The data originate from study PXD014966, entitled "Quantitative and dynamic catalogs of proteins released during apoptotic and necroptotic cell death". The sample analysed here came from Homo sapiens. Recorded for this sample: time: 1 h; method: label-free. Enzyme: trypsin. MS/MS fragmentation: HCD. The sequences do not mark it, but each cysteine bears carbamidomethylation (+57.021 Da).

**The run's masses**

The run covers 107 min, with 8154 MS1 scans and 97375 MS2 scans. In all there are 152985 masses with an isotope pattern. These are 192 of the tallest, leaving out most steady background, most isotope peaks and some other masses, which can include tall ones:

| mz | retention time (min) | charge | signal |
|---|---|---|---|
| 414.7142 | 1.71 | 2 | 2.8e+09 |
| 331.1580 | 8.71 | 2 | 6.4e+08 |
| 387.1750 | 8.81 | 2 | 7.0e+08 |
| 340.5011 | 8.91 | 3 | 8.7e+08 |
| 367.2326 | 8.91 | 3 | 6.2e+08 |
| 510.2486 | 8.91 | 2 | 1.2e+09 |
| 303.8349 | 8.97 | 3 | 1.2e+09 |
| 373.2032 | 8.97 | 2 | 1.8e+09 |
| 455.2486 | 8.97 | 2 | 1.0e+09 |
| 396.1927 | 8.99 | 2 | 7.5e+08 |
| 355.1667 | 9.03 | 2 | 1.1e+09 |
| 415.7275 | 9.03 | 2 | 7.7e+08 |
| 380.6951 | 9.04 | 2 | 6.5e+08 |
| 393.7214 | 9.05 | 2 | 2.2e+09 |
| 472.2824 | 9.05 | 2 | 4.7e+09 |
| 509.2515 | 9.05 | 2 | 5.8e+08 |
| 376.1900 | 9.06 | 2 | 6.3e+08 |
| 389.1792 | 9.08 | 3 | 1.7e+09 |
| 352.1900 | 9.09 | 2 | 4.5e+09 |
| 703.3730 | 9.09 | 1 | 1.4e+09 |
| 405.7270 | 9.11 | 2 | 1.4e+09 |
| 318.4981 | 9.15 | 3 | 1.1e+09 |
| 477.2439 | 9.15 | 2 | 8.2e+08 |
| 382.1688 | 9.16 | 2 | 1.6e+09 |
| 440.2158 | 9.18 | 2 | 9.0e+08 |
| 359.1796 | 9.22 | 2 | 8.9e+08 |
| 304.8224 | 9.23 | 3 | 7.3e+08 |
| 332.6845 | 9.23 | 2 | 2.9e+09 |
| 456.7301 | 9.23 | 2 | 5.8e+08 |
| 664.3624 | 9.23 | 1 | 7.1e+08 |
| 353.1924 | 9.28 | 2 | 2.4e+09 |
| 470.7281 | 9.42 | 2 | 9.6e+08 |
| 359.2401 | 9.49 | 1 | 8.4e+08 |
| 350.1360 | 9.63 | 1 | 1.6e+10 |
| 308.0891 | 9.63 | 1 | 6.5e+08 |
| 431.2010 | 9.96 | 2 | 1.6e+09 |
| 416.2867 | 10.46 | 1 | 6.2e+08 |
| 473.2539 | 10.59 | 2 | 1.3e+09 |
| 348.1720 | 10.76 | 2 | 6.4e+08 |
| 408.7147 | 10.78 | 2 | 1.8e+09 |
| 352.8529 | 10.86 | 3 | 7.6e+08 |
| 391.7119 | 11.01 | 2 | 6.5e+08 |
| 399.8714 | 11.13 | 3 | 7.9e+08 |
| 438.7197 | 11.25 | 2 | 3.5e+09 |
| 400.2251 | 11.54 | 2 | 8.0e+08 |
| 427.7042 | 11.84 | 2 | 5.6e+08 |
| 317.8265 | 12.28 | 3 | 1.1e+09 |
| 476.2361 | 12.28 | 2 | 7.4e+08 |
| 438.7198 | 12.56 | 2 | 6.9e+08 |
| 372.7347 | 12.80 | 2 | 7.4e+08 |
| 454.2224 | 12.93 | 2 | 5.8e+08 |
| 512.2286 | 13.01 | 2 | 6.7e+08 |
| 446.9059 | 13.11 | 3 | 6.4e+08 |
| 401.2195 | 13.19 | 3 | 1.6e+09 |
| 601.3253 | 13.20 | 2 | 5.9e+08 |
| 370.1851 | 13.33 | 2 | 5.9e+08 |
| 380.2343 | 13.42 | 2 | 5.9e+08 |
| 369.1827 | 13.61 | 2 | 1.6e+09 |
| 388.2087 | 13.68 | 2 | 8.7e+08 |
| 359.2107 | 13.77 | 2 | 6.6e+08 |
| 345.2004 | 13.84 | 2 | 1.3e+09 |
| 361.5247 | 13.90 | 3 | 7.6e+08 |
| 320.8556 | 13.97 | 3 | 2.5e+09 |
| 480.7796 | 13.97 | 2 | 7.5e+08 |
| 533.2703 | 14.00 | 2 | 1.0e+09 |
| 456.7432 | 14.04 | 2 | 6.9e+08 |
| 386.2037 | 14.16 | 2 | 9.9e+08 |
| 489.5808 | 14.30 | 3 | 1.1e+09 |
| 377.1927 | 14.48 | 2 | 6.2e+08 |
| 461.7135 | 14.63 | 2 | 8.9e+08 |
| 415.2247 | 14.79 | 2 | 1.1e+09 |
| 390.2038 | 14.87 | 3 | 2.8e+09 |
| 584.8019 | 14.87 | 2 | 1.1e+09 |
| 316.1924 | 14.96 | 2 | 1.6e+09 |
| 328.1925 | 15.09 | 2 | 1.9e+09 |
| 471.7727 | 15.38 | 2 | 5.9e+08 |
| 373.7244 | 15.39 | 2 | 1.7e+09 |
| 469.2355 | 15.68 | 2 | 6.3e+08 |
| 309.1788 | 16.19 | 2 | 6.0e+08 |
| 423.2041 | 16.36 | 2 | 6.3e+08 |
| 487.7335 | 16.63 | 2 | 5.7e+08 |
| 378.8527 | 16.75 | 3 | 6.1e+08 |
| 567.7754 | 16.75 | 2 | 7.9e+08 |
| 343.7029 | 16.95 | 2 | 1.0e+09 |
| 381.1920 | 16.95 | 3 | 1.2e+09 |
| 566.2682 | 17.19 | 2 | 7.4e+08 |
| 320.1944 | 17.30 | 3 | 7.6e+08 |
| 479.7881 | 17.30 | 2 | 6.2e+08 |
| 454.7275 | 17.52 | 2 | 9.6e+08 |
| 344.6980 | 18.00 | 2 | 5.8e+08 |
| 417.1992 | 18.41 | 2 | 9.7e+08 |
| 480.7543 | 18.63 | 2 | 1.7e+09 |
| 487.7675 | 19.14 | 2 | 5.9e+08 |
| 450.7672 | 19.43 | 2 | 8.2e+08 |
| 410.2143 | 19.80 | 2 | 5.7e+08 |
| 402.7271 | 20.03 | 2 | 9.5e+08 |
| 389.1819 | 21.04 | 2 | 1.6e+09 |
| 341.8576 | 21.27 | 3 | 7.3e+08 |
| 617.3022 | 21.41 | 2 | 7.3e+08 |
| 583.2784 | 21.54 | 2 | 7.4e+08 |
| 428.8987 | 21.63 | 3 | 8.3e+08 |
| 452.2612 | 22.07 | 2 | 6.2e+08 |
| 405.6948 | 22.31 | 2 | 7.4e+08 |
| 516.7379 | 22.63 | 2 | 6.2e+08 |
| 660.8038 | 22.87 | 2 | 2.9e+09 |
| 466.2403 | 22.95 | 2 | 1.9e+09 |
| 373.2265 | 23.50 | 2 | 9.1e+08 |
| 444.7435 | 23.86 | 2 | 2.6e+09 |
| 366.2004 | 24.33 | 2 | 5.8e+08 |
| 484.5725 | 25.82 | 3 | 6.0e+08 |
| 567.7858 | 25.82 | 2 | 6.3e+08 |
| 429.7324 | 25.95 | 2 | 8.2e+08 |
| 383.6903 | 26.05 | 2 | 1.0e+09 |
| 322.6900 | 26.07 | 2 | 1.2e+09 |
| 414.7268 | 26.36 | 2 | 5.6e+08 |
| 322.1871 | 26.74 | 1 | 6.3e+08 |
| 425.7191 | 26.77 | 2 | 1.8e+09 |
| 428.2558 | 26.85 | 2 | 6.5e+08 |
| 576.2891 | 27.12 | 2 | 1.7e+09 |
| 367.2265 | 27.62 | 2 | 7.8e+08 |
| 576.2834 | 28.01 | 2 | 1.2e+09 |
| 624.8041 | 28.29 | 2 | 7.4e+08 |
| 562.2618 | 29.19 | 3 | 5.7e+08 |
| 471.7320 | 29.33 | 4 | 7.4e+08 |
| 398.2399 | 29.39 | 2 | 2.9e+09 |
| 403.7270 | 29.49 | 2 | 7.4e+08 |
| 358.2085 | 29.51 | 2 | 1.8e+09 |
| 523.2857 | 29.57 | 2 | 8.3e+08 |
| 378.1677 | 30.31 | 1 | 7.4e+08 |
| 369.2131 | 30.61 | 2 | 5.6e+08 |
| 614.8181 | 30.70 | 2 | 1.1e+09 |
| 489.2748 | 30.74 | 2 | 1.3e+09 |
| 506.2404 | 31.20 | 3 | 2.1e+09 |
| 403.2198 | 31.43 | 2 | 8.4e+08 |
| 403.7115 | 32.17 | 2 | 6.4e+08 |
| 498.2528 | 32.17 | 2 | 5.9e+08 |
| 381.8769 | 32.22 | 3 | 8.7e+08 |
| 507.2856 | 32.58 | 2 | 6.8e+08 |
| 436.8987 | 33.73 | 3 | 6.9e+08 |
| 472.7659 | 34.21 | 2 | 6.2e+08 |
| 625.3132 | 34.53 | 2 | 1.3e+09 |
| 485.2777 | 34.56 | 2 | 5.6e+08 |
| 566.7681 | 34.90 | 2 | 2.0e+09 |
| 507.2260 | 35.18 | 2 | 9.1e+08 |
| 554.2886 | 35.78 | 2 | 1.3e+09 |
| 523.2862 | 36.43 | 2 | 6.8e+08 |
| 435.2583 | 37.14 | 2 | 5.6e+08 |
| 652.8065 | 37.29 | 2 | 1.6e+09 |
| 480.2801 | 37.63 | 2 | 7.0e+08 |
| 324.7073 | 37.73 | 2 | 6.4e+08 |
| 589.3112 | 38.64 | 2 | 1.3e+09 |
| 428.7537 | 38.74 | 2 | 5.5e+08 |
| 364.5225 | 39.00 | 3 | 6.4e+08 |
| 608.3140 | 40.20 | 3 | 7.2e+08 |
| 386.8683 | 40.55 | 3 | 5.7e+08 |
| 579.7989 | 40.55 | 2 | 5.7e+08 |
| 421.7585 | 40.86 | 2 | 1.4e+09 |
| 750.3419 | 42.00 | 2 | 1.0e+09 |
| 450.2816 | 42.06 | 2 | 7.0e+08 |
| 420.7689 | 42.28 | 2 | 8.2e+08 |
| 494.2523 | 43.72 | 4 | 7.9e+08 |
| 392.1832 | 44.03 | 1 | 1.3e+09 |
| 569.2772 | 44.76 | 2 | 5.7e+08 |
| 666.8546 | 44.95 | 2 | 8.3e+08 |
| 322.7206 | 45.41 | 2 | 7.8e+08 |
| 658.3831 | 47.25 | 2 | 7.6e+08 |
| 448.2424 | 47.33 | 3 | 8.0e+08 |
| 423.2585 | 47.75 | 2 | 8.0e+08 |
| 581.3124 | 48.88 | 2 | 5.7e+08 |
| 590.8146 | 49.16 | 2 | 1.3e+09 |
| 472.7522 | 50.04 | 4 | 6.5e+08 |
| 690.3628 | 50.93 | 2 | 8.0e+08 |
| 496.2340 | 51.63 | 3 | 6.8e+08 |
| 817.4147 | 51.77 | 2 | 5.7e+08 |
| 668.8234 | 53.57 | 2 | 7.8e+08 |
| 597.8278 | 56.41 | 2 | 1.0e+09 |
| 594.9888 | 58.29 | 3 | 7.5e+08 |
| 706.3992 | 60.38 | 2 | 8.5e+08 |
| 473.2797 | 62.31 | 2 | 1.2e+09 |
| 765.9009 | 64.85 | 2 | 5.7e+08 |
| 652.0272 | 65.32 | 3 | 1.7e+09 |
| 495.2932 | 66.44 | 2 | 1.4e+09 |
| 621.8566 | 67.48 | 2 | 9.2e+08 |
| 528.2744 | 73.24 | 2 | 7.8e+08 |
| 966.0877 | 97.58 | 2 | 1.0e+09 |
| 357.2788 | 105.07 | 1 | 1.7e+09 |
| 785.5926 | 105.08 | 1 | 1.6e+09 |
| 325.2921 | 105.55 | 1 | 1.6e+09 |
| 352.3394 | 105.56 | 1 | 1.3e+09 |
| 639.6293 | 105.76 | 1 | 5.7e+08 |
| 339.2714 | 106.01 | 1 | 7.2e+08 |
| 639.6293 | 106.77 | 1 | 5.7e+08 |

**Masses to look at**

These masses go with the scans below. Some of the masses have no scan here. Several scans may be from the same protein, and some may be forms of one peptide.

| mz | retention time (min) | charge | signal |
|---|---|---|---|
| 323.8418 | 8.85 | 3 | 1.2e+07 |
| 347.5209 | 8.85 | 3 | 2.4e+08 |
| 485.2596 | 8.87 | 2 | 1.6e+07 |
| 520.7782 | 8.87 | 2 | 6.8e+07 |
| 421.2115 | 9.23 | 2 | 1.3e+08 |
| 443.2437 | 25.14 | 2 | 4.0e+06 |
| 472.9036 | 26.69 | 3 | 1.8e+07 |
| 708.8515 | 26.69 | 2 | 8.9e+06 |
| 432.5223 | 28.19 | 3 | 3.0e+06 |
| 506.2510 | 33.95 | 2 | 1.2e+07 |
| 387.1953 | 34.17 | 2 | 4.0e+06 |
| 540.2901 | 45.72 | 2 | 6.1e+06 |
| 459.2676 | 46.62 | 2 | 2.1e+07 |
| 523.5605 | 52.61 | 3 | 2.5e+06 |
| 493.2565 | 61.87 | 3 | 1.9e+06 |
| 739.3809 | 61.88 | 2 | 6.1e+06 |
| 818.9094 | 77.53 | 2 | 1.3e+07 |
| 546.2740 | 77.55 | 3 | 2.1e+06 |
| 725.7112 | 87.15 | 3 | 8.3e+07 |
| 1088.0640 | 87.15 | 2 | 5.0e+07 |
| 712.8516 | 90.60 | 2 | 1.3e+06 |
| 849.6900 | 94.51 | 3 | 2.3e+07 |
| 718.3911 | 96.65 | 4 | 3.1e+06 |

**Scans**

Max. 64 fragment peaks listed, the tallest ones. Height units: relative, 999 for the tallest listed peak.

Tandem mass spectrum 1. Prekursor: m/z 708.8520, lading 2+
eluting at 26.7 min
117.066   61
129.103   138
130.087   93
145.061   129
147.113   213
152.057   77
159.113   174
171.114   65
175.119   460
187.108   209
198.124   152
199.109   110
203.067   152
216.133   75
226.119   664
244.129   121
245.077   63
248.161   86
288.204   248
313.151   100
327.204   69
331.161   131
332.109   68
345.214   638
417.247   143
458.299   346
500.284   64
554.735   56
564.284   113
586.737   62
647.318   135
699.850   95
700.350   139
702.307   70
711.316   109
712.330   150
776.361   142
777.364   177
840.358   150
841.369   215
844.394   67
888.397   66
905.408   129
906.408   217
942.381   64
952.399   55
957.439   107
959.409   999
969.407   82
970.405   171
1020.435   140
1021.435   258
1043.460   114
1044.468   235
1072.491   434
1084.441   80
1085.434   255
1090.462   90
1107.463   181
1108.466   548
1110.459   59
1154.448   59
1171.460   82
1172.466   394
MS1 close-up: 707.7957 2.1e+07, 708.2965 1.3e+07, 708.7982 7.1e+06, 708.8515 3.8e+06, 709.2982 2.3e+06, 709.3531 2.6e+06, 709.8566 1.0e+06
Assignments: y1 147.113, y2 248.161, y3 345.214, y4 458.299, b6 702.307, b9 959.409, b10 1072.491, y1-H2O 129.103, y1-NH3 130.087, y3-H2O 327.204, b9-NH3 942.381, parent-H2O++ 699.850, parent-H2O++ iso1 700.350
Match: RSAEEEAADLPTK
How sure: near certain, 99%
Competing matches: none

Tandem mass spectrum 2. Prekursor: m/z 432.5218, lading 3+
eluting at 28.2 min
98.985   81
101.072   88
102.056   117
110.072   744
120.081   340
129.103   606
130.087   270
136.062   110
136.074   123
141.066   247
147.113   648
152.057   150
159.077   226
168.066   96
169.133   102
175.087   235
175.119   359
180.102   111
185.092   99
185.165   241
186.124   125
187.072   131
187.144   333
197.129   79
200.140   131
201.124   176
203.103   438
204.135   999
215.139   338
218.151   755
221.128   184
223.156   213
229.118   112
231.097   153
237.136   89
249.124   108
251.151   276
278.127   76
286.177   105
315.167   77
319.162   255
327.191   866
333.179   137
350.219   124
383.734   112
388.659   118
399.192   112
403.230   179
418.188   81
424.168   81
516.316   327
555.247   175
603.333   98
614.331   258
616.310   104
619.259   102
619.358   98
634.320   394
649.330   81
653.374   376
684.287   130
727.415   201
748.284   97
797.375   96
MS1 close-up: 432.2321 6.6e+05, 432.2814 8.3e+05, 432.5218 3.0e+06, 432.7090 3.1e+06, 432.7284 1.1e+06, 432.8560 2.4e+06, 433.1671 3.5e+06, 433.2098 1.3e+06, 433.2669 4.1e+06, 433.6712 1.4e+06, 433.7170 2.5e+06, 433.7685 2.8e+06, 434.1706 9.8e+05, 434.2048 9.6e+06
Assignments: no assignments
Match: no peptide assigned

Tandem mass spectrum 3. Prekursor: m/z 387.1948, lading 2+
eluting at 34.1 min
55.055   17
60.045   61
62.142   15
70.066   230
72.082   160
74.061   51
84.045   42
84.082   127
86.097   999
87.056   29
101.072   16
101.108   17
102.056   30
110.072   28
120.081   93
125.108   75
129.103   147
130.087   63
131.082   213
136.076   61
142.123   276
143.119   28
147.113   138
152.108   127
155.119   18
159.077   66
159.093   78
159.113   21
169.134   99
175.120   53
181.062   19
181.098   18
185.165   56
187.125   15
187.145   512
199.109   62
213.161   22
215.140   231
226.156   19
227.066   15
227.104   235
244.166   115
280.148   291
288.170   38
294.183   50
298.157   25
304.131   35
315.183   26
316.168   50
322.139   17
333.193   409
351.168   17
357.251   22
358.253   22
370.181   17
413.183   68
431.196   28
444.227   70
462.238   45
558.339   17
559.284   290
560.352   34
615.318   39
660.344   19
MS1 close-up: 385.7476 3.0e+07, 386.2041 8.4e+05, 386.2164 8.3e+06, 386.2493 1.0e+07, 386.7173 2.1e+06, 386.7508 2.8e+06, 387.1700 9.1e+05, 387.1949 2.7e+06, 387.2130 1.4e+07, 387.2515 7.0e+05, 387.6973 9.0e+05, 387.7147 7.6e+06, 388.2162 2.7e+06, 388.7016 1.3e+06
Assignments: y1 147.113, y2 294.183, y5 615.318, b2 159.077, y1-H2O 129.103, y1-NH3 130.087, a1 60.045, a2 131.082, imm. K-NH3 84.082, imm. K 101.108, imm. F 120.081
Match: SASSFFK
How sure: very likely, 90%
Competing matches: none

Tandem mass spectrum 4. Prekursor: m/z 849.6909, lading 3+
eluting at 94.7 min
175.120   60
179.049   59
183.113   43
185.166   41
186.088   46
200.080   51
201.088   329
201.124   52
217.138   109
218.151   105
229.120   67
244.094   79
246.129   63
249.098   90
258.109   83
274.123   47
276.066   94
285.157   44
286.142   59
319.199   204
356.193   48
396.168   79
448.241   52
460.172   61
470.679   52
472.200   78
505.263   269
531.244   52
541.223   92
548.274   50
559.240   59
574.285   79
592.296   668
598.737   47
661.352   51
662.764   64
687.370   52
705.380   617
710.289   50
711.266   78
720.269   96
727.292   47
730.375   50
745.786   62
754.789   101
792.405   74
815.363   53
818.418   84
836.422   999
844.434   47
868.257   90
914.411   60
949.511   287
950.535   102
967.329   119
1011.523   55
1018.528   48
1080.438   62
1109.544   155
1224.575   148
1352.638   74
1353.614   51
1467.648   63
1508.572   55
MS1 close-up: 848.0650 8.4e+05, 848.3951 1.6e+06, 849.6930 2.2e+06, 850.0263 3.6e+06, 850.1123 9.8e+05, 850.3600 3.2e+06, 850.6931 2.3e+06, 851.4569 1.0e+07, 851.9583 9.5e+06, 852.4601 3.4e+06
Assignments: no assignments
Match: unknown

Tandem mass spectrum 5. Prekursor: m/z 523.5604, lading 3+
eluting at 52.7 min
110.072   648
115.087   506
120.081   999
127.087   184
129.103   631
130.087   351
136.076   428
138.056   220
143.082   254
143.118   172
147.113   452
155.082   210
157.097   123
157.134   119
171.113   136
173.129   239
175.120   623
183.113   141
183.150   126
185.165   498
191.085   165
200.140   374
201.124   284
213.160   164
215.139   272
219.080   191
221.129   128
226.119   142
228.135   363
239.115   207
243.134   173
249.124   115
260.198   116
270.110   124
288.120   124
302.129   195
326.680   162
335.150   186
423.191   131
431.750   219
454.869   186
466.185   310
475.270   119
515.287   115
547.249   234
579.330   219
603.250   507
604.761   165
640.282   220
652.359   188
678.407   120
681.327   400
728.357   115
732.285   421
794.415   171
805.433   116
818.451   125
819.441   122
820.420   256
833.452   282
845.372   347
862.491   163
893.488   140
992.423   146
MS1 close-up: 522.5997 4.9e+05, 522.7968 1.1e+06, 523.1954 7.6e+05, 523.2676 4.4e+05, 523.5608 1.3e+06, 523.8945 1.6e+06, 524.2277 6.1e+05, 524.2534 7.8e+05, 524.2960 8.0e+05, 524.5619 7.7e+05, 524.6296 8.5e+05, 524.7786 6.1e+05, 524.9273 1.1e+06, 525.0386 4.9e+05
Assignments: y1 175.120, y2 335.150, y3 466.185, y4 603.250, y4++ 302.129, y5 732.285, y6 845.372, y6++ 423.191, y8++ 547.249, y9++ 604.761, y10++ 640.282, b2 143.082, b3-CH4SO 226.119, a2 115.087, ADT-H2O internal 270.110, ADT internal 288.120, imm. H 110.072, imm. F 120.081
Match: AAM(+15.99)ADTFLEHMCR
How sure: near certain, 99%
Competing matches: none

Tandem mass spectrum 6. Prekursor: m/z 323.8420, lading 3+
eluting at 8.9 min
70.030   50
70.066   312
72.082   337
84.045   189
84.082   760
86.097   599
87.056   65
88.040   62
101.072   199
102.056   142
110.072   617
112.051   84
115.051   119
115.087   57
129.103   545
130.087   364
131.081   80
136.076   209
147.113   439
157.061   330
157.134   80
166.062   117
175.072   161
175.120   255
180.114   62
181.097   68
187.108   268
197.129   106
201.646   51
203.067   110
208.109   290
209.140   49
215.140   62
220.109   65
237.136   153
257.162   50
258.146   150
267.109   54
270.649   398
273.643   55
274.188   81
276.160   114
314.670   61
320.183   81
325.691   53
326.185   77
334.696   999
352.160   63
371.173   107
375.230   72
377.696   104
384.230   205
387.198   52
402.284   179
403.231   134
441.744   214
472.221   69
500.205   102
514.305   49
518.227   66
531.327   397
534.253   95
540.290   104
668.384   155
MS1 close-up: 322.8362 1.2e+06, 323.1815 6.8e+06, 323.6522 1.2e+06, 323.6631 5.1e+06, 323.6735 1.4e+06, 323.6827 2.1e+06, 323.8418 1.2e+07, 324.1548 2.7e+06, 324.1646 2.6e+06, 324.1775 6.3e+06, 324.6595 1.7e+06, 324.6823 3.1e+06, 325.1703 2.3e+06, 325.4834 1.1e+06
Assignments: y1 147.113, y3 402.284, y3++ 201.646, y4 531.327, y5 668.384, y5++ 334.696, y6++ 384.230, y7++ 441.744, b2 203.067, y1-H2O 129.103, y1-NH3 130.087, y4-NH3 514.305, y4-H2O++ 257.162, y5-H2O++ 325.691, y5-NH3++ 326.185, a2 175.072, DVH internal 352.160, imm. V 72.082, imm. E-H2O 84.045, imm. K-NH3 84.082, imm. D 88.040, imm. E 102.056, imm. H 110.072
Match: SDVHEVRK
How sure: near certain, 99%
Competing matches: none

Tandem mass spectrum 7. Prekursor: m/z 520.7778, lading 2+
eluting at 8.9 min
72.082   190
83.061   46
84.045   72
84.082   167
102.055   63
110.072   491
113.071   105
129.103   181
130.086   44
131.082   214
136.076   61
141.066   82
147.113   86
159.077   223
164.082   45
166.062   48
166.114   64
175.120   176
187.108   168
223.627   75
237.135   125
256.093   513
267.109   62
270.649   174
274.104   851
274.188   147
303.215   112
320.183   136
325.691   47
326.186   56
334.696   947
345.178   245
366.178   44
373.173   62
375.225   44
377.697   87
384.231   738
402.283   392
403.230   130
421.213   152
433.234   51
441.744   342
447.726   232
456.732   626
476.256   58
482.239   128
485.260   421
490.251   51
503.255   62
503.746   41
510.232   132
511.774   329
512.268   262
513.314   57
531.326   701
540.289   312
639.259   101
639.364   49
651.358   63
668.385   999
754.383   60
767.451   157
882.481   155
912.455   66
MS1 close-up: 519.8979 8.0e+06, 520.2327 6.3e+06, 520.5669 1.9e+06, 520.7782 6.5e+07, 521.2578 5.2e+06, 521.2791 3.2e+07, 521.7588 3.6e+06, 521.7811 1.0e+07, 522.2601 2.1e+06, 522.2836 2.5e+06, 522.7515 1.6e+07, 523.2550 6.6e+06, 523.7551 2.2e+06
Relative to scan 6, the neutral mass is about 71.04 Da heavier. The two peak together, so the shorter may have broken off the longer in the ion source. Shared peaks include scan 6's y1, y3, y4, y5, y5++, y6++ and y7++. Shifted by that mass: scan 6's b2 to 274.104 (b3 here).
Assignments: y1 147.113, y2 303.215, y3 402.283, y4 531.326, y5 668.385, y5++ 334.696, y6 767.451, y6++ 384.231, y7 882.481, y7++ 441.744, y8++ 485.260, b2 159.077, b3 274.104, b4 373.173, b5 510.232, b8++ 447.726, y1-H2O 129.103, y1-NH3 130.086, y4-H2O 513.314, y5-NH3 651.358, y5-H2O++ 325.691, y5-NH3++ 326.186, y6-H2O++ 375.225, y7-NH3++ 433.234, y8-H2O++ 476.256, b2-H2O 141.066, b3-H2O 256.093, a2 131.082, a4 345.178, a5 482.239, parent-H2O++ 511.774, parent-NH3++ 512.268, VH internal 237.135, HE internal 267.109, VHE internal 366.178, imm. V 72.082, imm. E-H2O 84.045, imm. K-NH3 84.082, imm. E 102.055, imm. H 110.072
Match: ASDVHEVRK
How sure: near certain, 99%
Competing matches: none

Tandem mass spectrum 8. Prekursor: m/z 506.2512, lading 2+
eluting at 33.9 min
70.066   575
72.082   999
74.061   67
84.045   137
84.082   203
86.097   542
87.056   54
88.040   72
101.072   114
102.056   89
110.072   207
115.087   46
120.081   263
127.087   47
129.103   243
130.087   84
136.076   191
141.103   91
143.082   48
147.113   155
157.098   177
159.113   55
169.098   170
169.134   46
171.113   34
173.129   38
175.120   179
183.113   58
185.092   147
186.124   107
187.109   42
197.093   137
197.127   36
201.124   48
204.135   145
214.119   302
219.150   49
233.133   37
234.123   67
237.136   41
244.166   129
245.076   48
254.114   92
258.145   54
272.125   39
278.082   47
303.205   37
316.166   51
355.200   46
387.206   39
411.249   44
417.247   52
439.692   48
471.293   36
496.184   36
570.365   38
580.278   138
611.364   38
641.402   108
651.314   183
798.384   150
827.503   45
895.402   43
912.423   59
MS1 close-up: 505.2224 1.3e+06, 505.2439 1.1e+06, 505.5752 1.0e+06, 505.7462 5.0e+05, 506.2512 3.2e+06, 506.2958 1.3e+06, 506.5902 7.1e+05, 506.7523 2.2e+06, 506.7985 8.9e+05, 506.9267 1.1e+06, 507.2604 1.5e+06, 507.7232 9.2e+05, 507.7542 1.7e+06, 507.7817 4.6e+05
Assignments: y1 147.113, y2 204.135, y3 303.205, y4 417.247, y5 580.278, y6 651.314, y7 798.384, y8 912.423, b2 214.119, y1-H2O 129.103, y1-NH3 130.087, y2-NH3 187.109, y8-NH3 895.402, b2-NH3 197.093, a2 186.124, NFAM(+31.99) internal 496.184, imm. V 72.082, imm. K-NH3 84.082, imm. N 87.056, imm. F 120.081
Match: VNFAM(+31.99)NVGK
How sure: very likely, 90%
Competing matches: none

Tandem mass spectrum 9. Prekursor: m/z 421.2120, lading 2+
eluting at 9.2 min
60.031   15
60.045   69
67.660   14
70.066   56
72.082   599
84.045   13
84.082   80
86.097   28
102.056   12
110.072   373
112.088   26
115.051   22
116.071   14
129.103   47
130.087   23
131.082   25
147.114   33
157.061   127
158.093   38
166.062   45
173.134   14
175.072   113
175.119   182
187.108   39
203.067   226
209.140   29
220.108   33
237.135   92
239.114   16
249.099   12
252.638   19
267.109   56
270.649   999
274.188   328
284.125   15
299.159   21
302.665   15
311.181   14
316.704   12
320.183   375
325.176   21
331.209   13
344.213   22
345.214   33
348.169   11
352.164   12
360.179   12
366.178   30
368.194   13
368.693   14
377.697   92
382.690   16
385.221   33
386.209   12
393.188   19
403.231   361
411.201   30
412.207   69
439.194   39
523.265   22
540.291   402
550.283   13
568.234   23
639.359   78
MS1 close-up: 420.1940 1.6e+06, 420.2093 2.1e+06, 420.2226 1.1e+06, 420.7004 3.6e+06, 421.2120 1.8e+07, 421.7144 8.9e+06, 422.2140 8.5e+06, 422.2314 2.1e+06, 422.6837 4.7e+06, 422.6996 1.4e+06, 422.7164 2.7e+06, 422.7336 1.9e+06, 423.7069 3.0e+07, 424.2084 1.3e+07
Relative to scan 6, this peptide measures about 128.09 Da lighter. Shared peaks include that scan's b2. Shifted by that mass, divided by the ion's charge: scan 6's y3 to 274.188 (y2 here), y4 to 403.231 (y3 here), y5 to 540.291 (y4 here), y5++ to 270.649 (y4++ here), y6++ to 320.183 (y5++ here).
Assignments: y1 175.119, y2 274.188, y3 403.231, y4 540.291, y4++ 270.649, y5 639.359, y5++ 320.183, y6++ 377.697, b2 203.067, b4 439.194, b5 568.234, y1-NH3 158.093, y3-H2O 385.221, y4-NH3 523.265, y5-H2O++ 311.181, y6-H2O++ 368.693, b3-H2O 284.125, a1 60.045, a2 175.072, a4 411.201, parent-H2O++ 412.207, VH-CO internal 209.140, VH internal 237.135, HE-CO internal 239.114, HE-H2O internal 249.099, HE internal 267.109, VHE-H2O internal 348.169, DVH internal 352.164, VHE internal 366.178, imm. V 72.082, imm. E-H2O 84.045, imm. E 102.056, imm. H 110.072, imm. R-NH3 112.088
Match: SDVHEVR
How sure: near certain, 99%
Competing matches: none

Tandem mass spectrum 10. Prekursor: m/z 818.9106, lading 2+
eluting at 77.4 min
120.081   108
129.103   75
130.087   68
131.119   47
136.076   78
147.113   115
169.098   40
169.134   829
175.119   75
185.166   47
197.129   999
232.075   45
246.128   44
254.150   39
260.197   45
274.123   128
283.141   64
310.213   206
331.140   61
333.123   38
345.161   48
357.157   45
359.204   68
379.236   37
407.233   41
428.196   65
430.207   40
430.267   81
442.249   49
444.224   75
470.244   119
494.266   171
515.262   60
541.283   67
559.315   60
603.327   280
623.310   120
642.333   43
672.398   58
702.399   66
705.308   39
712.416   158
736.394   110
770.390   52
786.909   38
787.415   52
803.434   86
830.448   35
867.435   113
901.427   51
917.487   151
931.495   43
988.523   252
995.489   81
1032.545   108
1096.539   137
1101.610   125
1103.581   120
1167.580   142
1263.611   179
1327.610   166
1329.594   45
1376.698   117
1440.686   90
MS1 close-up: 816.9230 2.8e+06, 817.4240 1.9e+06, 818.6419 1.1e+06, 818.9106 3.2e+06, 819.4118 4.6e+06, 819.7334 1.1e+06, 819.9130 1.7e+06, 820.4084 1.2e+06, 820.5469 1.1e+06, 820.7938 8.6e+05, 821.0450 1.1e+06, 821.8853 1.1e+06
Assignments: y1 147.113, y2 260.197, y3 407.233, y4 494.266, y5 623.310, y6 736.394, y7 867.435, y8 995.489, y9 1096.539, y10 1167.580, y11 1327.610, y12 1440.686, b2 197.129, b3 310.213, b4 470.244, b5 541.283, b6 642.333, b7 770.390, b8 901.427, y1-H2O 129.103, y1-NH3 130.087, y4-CH4SO 430.267, y6-CH4SO 672.398, y7-CH4SO 803.434, y8-CH4SO 931.495, y9-CH4SO 1032.545, y10-CH4SO 1103.581, y11-CH4SO 1263.611, y12-CH4SO 1376.698, a2 169.134, a4 442.249, parent-CH4SO++ 786.909, CA internal 232.075, IC-CO internal 246.128, IC internal 274.123, CAT internal 333.123, ICA internal 345.161, parent-CH4SO++ iso1 787.415
Match: PVICATQMLESM(+15.99)IK
How sure: near certain, 99%
Competing matches: none

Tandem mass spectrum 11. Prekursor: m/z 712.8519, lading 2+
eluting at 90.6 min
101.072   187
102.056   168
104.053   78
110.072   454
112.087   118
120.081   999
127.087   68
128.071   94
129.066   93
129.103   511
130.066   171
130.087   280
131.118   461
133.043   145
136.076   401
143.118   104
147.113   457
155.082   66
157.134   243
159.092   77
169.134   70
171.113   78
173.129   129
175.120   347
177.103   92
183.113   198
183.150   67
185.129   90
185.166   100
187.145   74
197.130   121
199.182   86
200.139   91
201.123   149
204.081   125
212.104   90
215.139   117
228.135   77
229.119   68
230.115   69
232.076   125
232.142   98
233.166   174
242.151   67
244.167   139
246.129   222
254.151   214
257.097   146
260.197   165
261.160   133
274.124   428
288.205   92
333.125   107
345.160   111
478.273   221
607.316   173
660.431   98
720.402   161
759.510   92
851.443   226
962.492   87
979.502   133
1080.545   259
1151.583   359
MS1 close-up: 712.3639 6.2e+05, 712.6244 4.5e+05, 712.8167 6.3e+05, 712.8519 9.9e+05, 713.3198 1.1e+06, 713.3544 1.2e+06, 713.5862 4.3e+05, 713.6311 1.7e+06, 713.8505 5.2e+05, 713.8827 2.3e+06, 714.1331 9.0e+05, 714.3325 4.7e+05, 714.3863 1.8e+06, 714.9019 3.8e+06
Assignments: y1 147.113, y2 260.197, y4 478.273, y5 607.316, y6 720.402, y7 851.443, y8 979.502, y9 1080.545, y10 1151.583, b2 274.124, b3 345.160, y1-H2O 129.103, y1-NH3 130.087, a2 246.129, CAT internal 333.125, imm. Q 101.072, imm. E 102.056, imm. M 104.053, imm. C(cam) 133.043
Match: ICATQMLESMIK
How sure: near certain, 99%
Competing matches: none

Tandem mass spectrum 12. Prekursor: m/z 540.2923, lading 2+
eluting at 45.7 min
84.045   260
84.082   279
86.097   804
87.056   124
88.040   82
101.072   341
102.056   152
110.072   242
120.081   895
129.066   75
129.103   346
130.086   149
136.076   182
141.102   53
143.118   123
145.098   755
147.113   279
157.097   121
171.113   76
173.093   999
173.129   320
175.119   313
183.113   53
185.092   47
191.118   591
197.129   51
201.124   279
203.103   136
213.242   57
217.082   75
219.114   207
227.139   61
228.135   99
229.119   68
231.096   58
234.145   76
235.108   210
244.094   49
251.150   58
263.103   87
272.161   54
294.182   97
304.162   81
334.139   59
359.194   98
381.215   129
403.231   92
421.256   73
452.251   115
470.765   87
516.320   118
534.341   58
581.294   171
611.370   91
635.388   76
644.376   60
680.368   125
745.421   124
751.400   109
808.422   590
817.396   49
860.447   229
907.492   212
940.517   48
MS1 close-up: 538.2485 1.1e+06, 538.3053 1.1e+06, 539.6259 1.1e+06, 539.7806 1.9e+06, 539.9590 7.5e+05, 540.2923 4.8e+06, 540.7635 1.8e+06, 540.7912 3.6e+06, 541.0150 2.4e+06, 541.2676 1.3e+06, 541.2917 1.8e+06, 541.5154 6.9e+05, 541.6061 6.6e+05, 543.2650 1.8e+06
Assignments: y1 147.113, y2 294.182, y3 381.215, y4 452.251, y5 581.294, y6 680.368, y7 751.400, y8 808.422, y9 907.492, b2 173.093, b3 272.161, y1-H2O 129.103, y1-NH3 130.086, a2 145.098, AVG internal 228.135, imm. E-H2O 84.045, imm. K-NH3 84.082, imm. E 102.056, imm. F 120.081
Match: TAVGAVEASFK
How sure: near certain, 99%
Competing matches: none

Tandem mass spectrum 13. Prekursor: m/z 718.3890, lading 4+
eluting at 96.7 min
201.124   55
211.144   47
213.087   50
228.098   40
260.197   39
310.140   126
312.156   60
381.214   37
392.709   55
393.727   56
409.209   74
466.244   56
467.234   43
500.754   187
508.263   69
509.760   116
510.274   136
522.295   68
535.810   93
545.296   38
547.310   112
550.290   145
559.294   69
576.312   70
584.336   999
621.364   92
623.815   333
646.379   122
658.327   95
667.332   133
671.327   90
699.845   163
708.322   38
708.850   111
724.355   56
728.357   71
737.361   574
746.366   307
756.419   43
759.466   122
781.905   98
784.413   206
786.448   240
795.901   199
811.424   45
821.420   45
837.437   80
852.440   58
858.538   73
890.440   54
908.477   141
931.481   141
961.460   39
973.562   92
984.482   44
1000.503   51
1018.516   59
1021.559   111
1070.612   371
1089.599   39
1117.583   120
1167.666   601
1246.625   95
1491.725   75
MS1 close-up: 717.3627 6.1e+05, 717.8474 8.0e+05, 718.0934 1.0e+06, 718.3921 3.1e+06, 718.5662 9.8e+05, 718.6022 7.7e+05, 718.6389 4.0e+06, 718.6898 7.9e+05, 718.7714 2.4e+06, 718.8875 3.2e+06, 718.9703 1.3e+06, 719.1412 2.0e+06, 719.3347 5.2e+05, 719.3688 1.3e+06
Assignments: y2 260.197, y5 547.310, y6 646.379, y7 759.466, y8 858.538, y9 973.562, y10 1070.612, y10++ 535.810, y11 1167.666, y11++ 584.336, b4 508.263, b5 671.327, b6 784.413, b6++ 392.709, b7 931.481, b7++ 466.244, b8 1018.516, b8++ 509.760, b9 1117.583, b9++ 559.294, b10 1246.625, b10++ 623.815, b11++ 667.332, b13 1491.725, b13++ 746.366, b14++ 795.901, b15++ 852.440, b8-H2O 1000.503, b8-H2O++ 500.754, b9-H2O++ 550.290, b11-H2O++ 658.327, b12-H2O++ 708.850, b13-H2O++ 737.361, a6 756.419, LP internal 211.144, PD internal 213.087, PPD internal 310.140, PDV internal 312.156, PPDV internal 409.209, PPDVL internal 522.295, PPDVLV internal 621.364
Match: VRDHYIFSVESTGVLPPDVLVSEAIK
How sure: near certain, 99%
Competing matches: none

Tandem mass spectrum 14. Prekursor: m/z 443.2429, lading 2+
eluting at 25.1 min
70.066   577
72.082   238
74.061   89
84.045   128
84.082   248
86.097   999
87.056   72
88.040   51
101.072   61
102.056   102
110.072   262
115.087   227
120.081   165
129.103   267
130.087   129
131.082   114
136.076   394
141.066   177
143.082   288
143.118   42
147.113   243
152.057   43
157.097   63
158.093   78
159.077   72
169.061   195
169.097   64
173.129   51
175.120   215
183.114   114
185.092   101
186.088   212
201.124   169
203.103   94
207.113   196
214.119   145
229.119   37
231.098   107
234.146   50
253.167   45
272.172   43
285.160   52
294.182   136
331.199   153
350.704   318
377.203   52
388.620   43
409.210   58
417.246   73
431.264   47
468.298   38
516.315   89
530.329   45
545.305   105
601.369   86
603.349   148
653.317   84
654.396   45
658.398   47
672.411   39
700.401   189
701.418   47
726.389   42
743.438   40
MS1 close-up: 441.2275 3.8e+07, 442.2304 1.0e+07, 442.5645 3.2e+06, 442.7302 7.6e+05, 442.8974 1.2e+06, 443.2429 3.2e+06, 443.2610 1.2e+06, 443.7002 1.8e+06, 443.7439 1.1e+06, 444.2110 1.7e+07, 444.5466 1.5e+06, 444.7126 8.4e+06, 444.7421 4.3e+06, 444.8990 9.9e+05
Assignments: y1 175.120, y3 417.246, y4 516.315, y5 603.349, y6 700.401, y6++ 350.704, b2 186.088, b2-NH3 169.061, a2 158.093, imm. P 70.066, imm. V 72.082, imm. E-H2O 84.045, imm. L/I 86.097, imm. N 87.056, imm. E 102.056
Match: ANPSVLER
How sure: near certain, 99%
Competing matches: none

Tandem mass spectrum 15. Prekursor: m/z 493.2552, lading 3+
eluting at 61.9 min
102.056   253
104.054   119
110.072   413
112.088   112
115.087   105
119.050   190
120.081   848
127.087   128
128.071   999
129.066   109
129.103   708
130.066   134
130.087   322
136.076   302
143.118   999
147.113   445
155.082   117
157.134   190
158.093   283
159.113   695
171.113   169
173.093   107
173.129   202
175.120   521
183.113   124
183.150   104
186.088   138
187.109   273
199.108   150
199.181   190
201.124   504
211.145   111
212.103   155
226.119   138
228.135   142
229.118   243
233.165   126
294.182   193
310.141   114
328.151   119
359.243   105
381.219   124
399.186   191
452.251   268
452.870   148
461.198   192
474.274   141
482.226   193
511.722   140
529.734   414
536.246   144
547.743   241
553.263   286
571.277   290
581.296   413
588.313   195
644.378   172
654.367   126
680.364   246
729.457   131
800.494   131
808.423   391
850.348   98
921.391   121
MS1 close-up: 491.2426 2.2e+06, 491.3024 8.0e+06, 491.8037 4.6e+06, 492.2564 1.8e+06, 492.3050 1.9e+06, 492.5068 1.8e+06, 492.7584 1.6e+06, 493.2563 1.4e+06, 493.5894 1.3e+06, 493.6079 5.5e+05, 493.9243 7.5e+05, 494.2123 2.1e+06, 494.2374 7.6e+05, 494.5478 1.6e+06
Against scan 12, this peptide measures about 398.17 Da heavier. The peaks in common include scan 12's y1, y2, y3, y4, y5, y6 and y8. Moved by the same mass: scan 12's b2 to 571.277 (b6 here).
Assignments: y1 147.113, y2 294.182, y3 381.219, y4 452.251, y5 581.296, y6 680.364, y8 808.423, b2 199.108, b3 328.151, b4 399.186, b6 571.277, y1-H2O 129.103, y1-NH3 130.087, b3-H2O 310.141, b5-H2O 482.226, b6-H2O 553.263, a2 171.113, AVG internal 228.135, imm. E 102.056, imm. F 120.081
Match: PTEATAVGAVEASFK
How sure: near certain, 99%
Competing matches: none

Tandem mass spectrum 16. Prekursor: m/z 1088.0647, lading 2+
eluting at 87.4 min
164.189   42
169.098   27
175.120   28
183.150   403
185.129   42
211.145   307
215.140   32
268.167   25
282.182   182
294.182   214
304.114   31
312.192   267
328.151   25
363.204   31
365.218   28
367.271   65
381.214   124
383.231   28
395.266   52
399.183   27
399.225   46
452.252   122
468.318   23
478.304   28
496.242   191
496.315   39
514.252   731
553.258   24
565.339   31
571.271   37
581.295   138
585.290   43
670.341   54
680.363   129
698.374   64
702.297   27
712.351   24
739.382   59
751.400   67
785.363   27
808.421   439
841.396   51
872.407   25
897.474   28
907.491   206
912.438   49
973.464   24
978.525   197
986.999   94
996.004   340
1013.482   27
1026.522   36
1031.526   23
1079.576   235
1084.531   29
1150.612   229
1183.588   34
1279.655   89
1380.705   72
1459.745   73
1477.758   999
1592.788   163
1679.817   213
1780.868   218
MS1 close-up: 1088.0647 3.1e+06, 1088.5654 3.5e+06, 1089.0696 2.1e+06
Against scan 15, this peptide measures about 697.37 Da heavier. The peaks in common include that scan's y2, y3, y4, y5, y6 and y8.
Assignments: y2 294.182, y3 381.214, y4 452.252, y5 581.295, y6 680.363, y7 751.400, y8 808.421, y9 907.491, y10 978.525, y11 1079.576, y12 1150.612, y13 1279.655, y14 1380.705, y15 1477.758, y15++ 739.382, y16 1592.788, y17 1679.817, y18 1780.868, y20++ 996.004, y21++ 1031.526, b2 185.129, b3 282.182, b4 395.266, b5 496.315, b7 698.374, y3-H2O 363.204, y15-H2O 1459.745, y20-H2O++ 986.999, b5-H2O 478.304, b6-H2O 565.339, a4 367.271, a5 468.318, AP internal 169.098, PI-CO internal 183.150, PI internal 211.145, IT internal 215.140, TSD internal 304.114, PIT internal 312.192, PTE internal 328.151, APIT internal 383.231, PITS internal 399.225, PITSD internal 514.252, PTEATA internal 571.271
Match: LAPITSDPTEATAVGAVEASFK
How sure: near certain, 99%
Competing matches: none

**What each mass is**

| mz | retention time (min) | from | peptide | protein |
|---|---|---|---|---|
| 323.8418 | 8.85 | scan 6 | SDVHEVRK | PKM |
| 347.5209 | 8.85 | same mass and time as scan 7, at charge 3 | ASDVHEVRK | PKM |
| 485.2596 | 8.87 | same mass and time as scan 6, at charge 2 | SDVHEVRK | PKM |
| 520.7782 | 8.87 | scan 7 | ASDVHEVRK | PKM |
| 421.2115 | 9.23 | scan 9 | SDVHEVR | PKM |
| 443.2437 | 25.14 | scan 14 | ANPSVLER | FSAF1 |
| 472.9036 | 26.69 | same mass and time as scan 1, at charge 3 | RSAEEEAADLPTK | PCNP |
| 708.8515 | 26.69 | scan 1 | RSAEEEAADLPTK | PCNP |
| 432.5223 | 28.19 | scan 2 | unlabelled | - |
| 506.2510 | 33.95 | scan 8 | VNFAM(+31.99)NVGK | PKM |
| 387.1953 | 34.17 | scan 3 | SASSFFK | FSAF1 |
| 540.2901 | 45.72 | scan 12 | TAVGAVEASFK | PKM |
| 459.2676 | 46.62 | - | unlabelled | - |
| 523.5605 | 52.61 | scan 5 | AAM(+15.99)ADTFLEHMCR | PKM |
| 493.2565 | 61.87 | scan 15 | PTEATAVGAVEASFK | PKM |
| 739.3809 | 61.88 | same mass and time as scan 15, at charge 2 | PTEATAVGAVEASFK | PKM |
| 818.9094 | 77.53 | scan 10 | PVICATQMLESM(+15.99)IK | PKM |
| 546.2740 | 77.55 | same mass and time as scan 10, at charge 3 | PVICATQMLESM(+15.99)IK | PKM |
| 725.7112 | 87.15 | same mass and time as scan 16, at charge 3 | LAPITSDPTEATAVGAVEASFK | PKM |
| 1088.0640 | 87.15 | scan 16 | LAPITSDPTEATAVGAVEASFK | PKM |
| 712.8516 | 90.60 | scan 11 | ICATQMLESMIK | PKM |
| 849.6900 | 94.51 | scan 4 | unlabelled | - |
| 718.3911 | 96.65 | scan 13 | VRDHYIFSVESTGVLPPDVLVSEAIK | POLR1C |

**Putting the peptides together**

- Scans 3 and 14: 2 peptides of 40S small subunit processome assembly factor 1 (FSAF1, Q8NDD1). These scans cover residues 86-92 and 152-159 of its 293 residues.
- Scans 5, 6, 7, 8, 9, 10, 11, 12, 15 and 16: 10 peptides of Pyruvate kinase PKM (PKM, P14618). These scans cover residues 20-32, 248-256, 323-336, 401-422 and 490-498 of its 531 residues.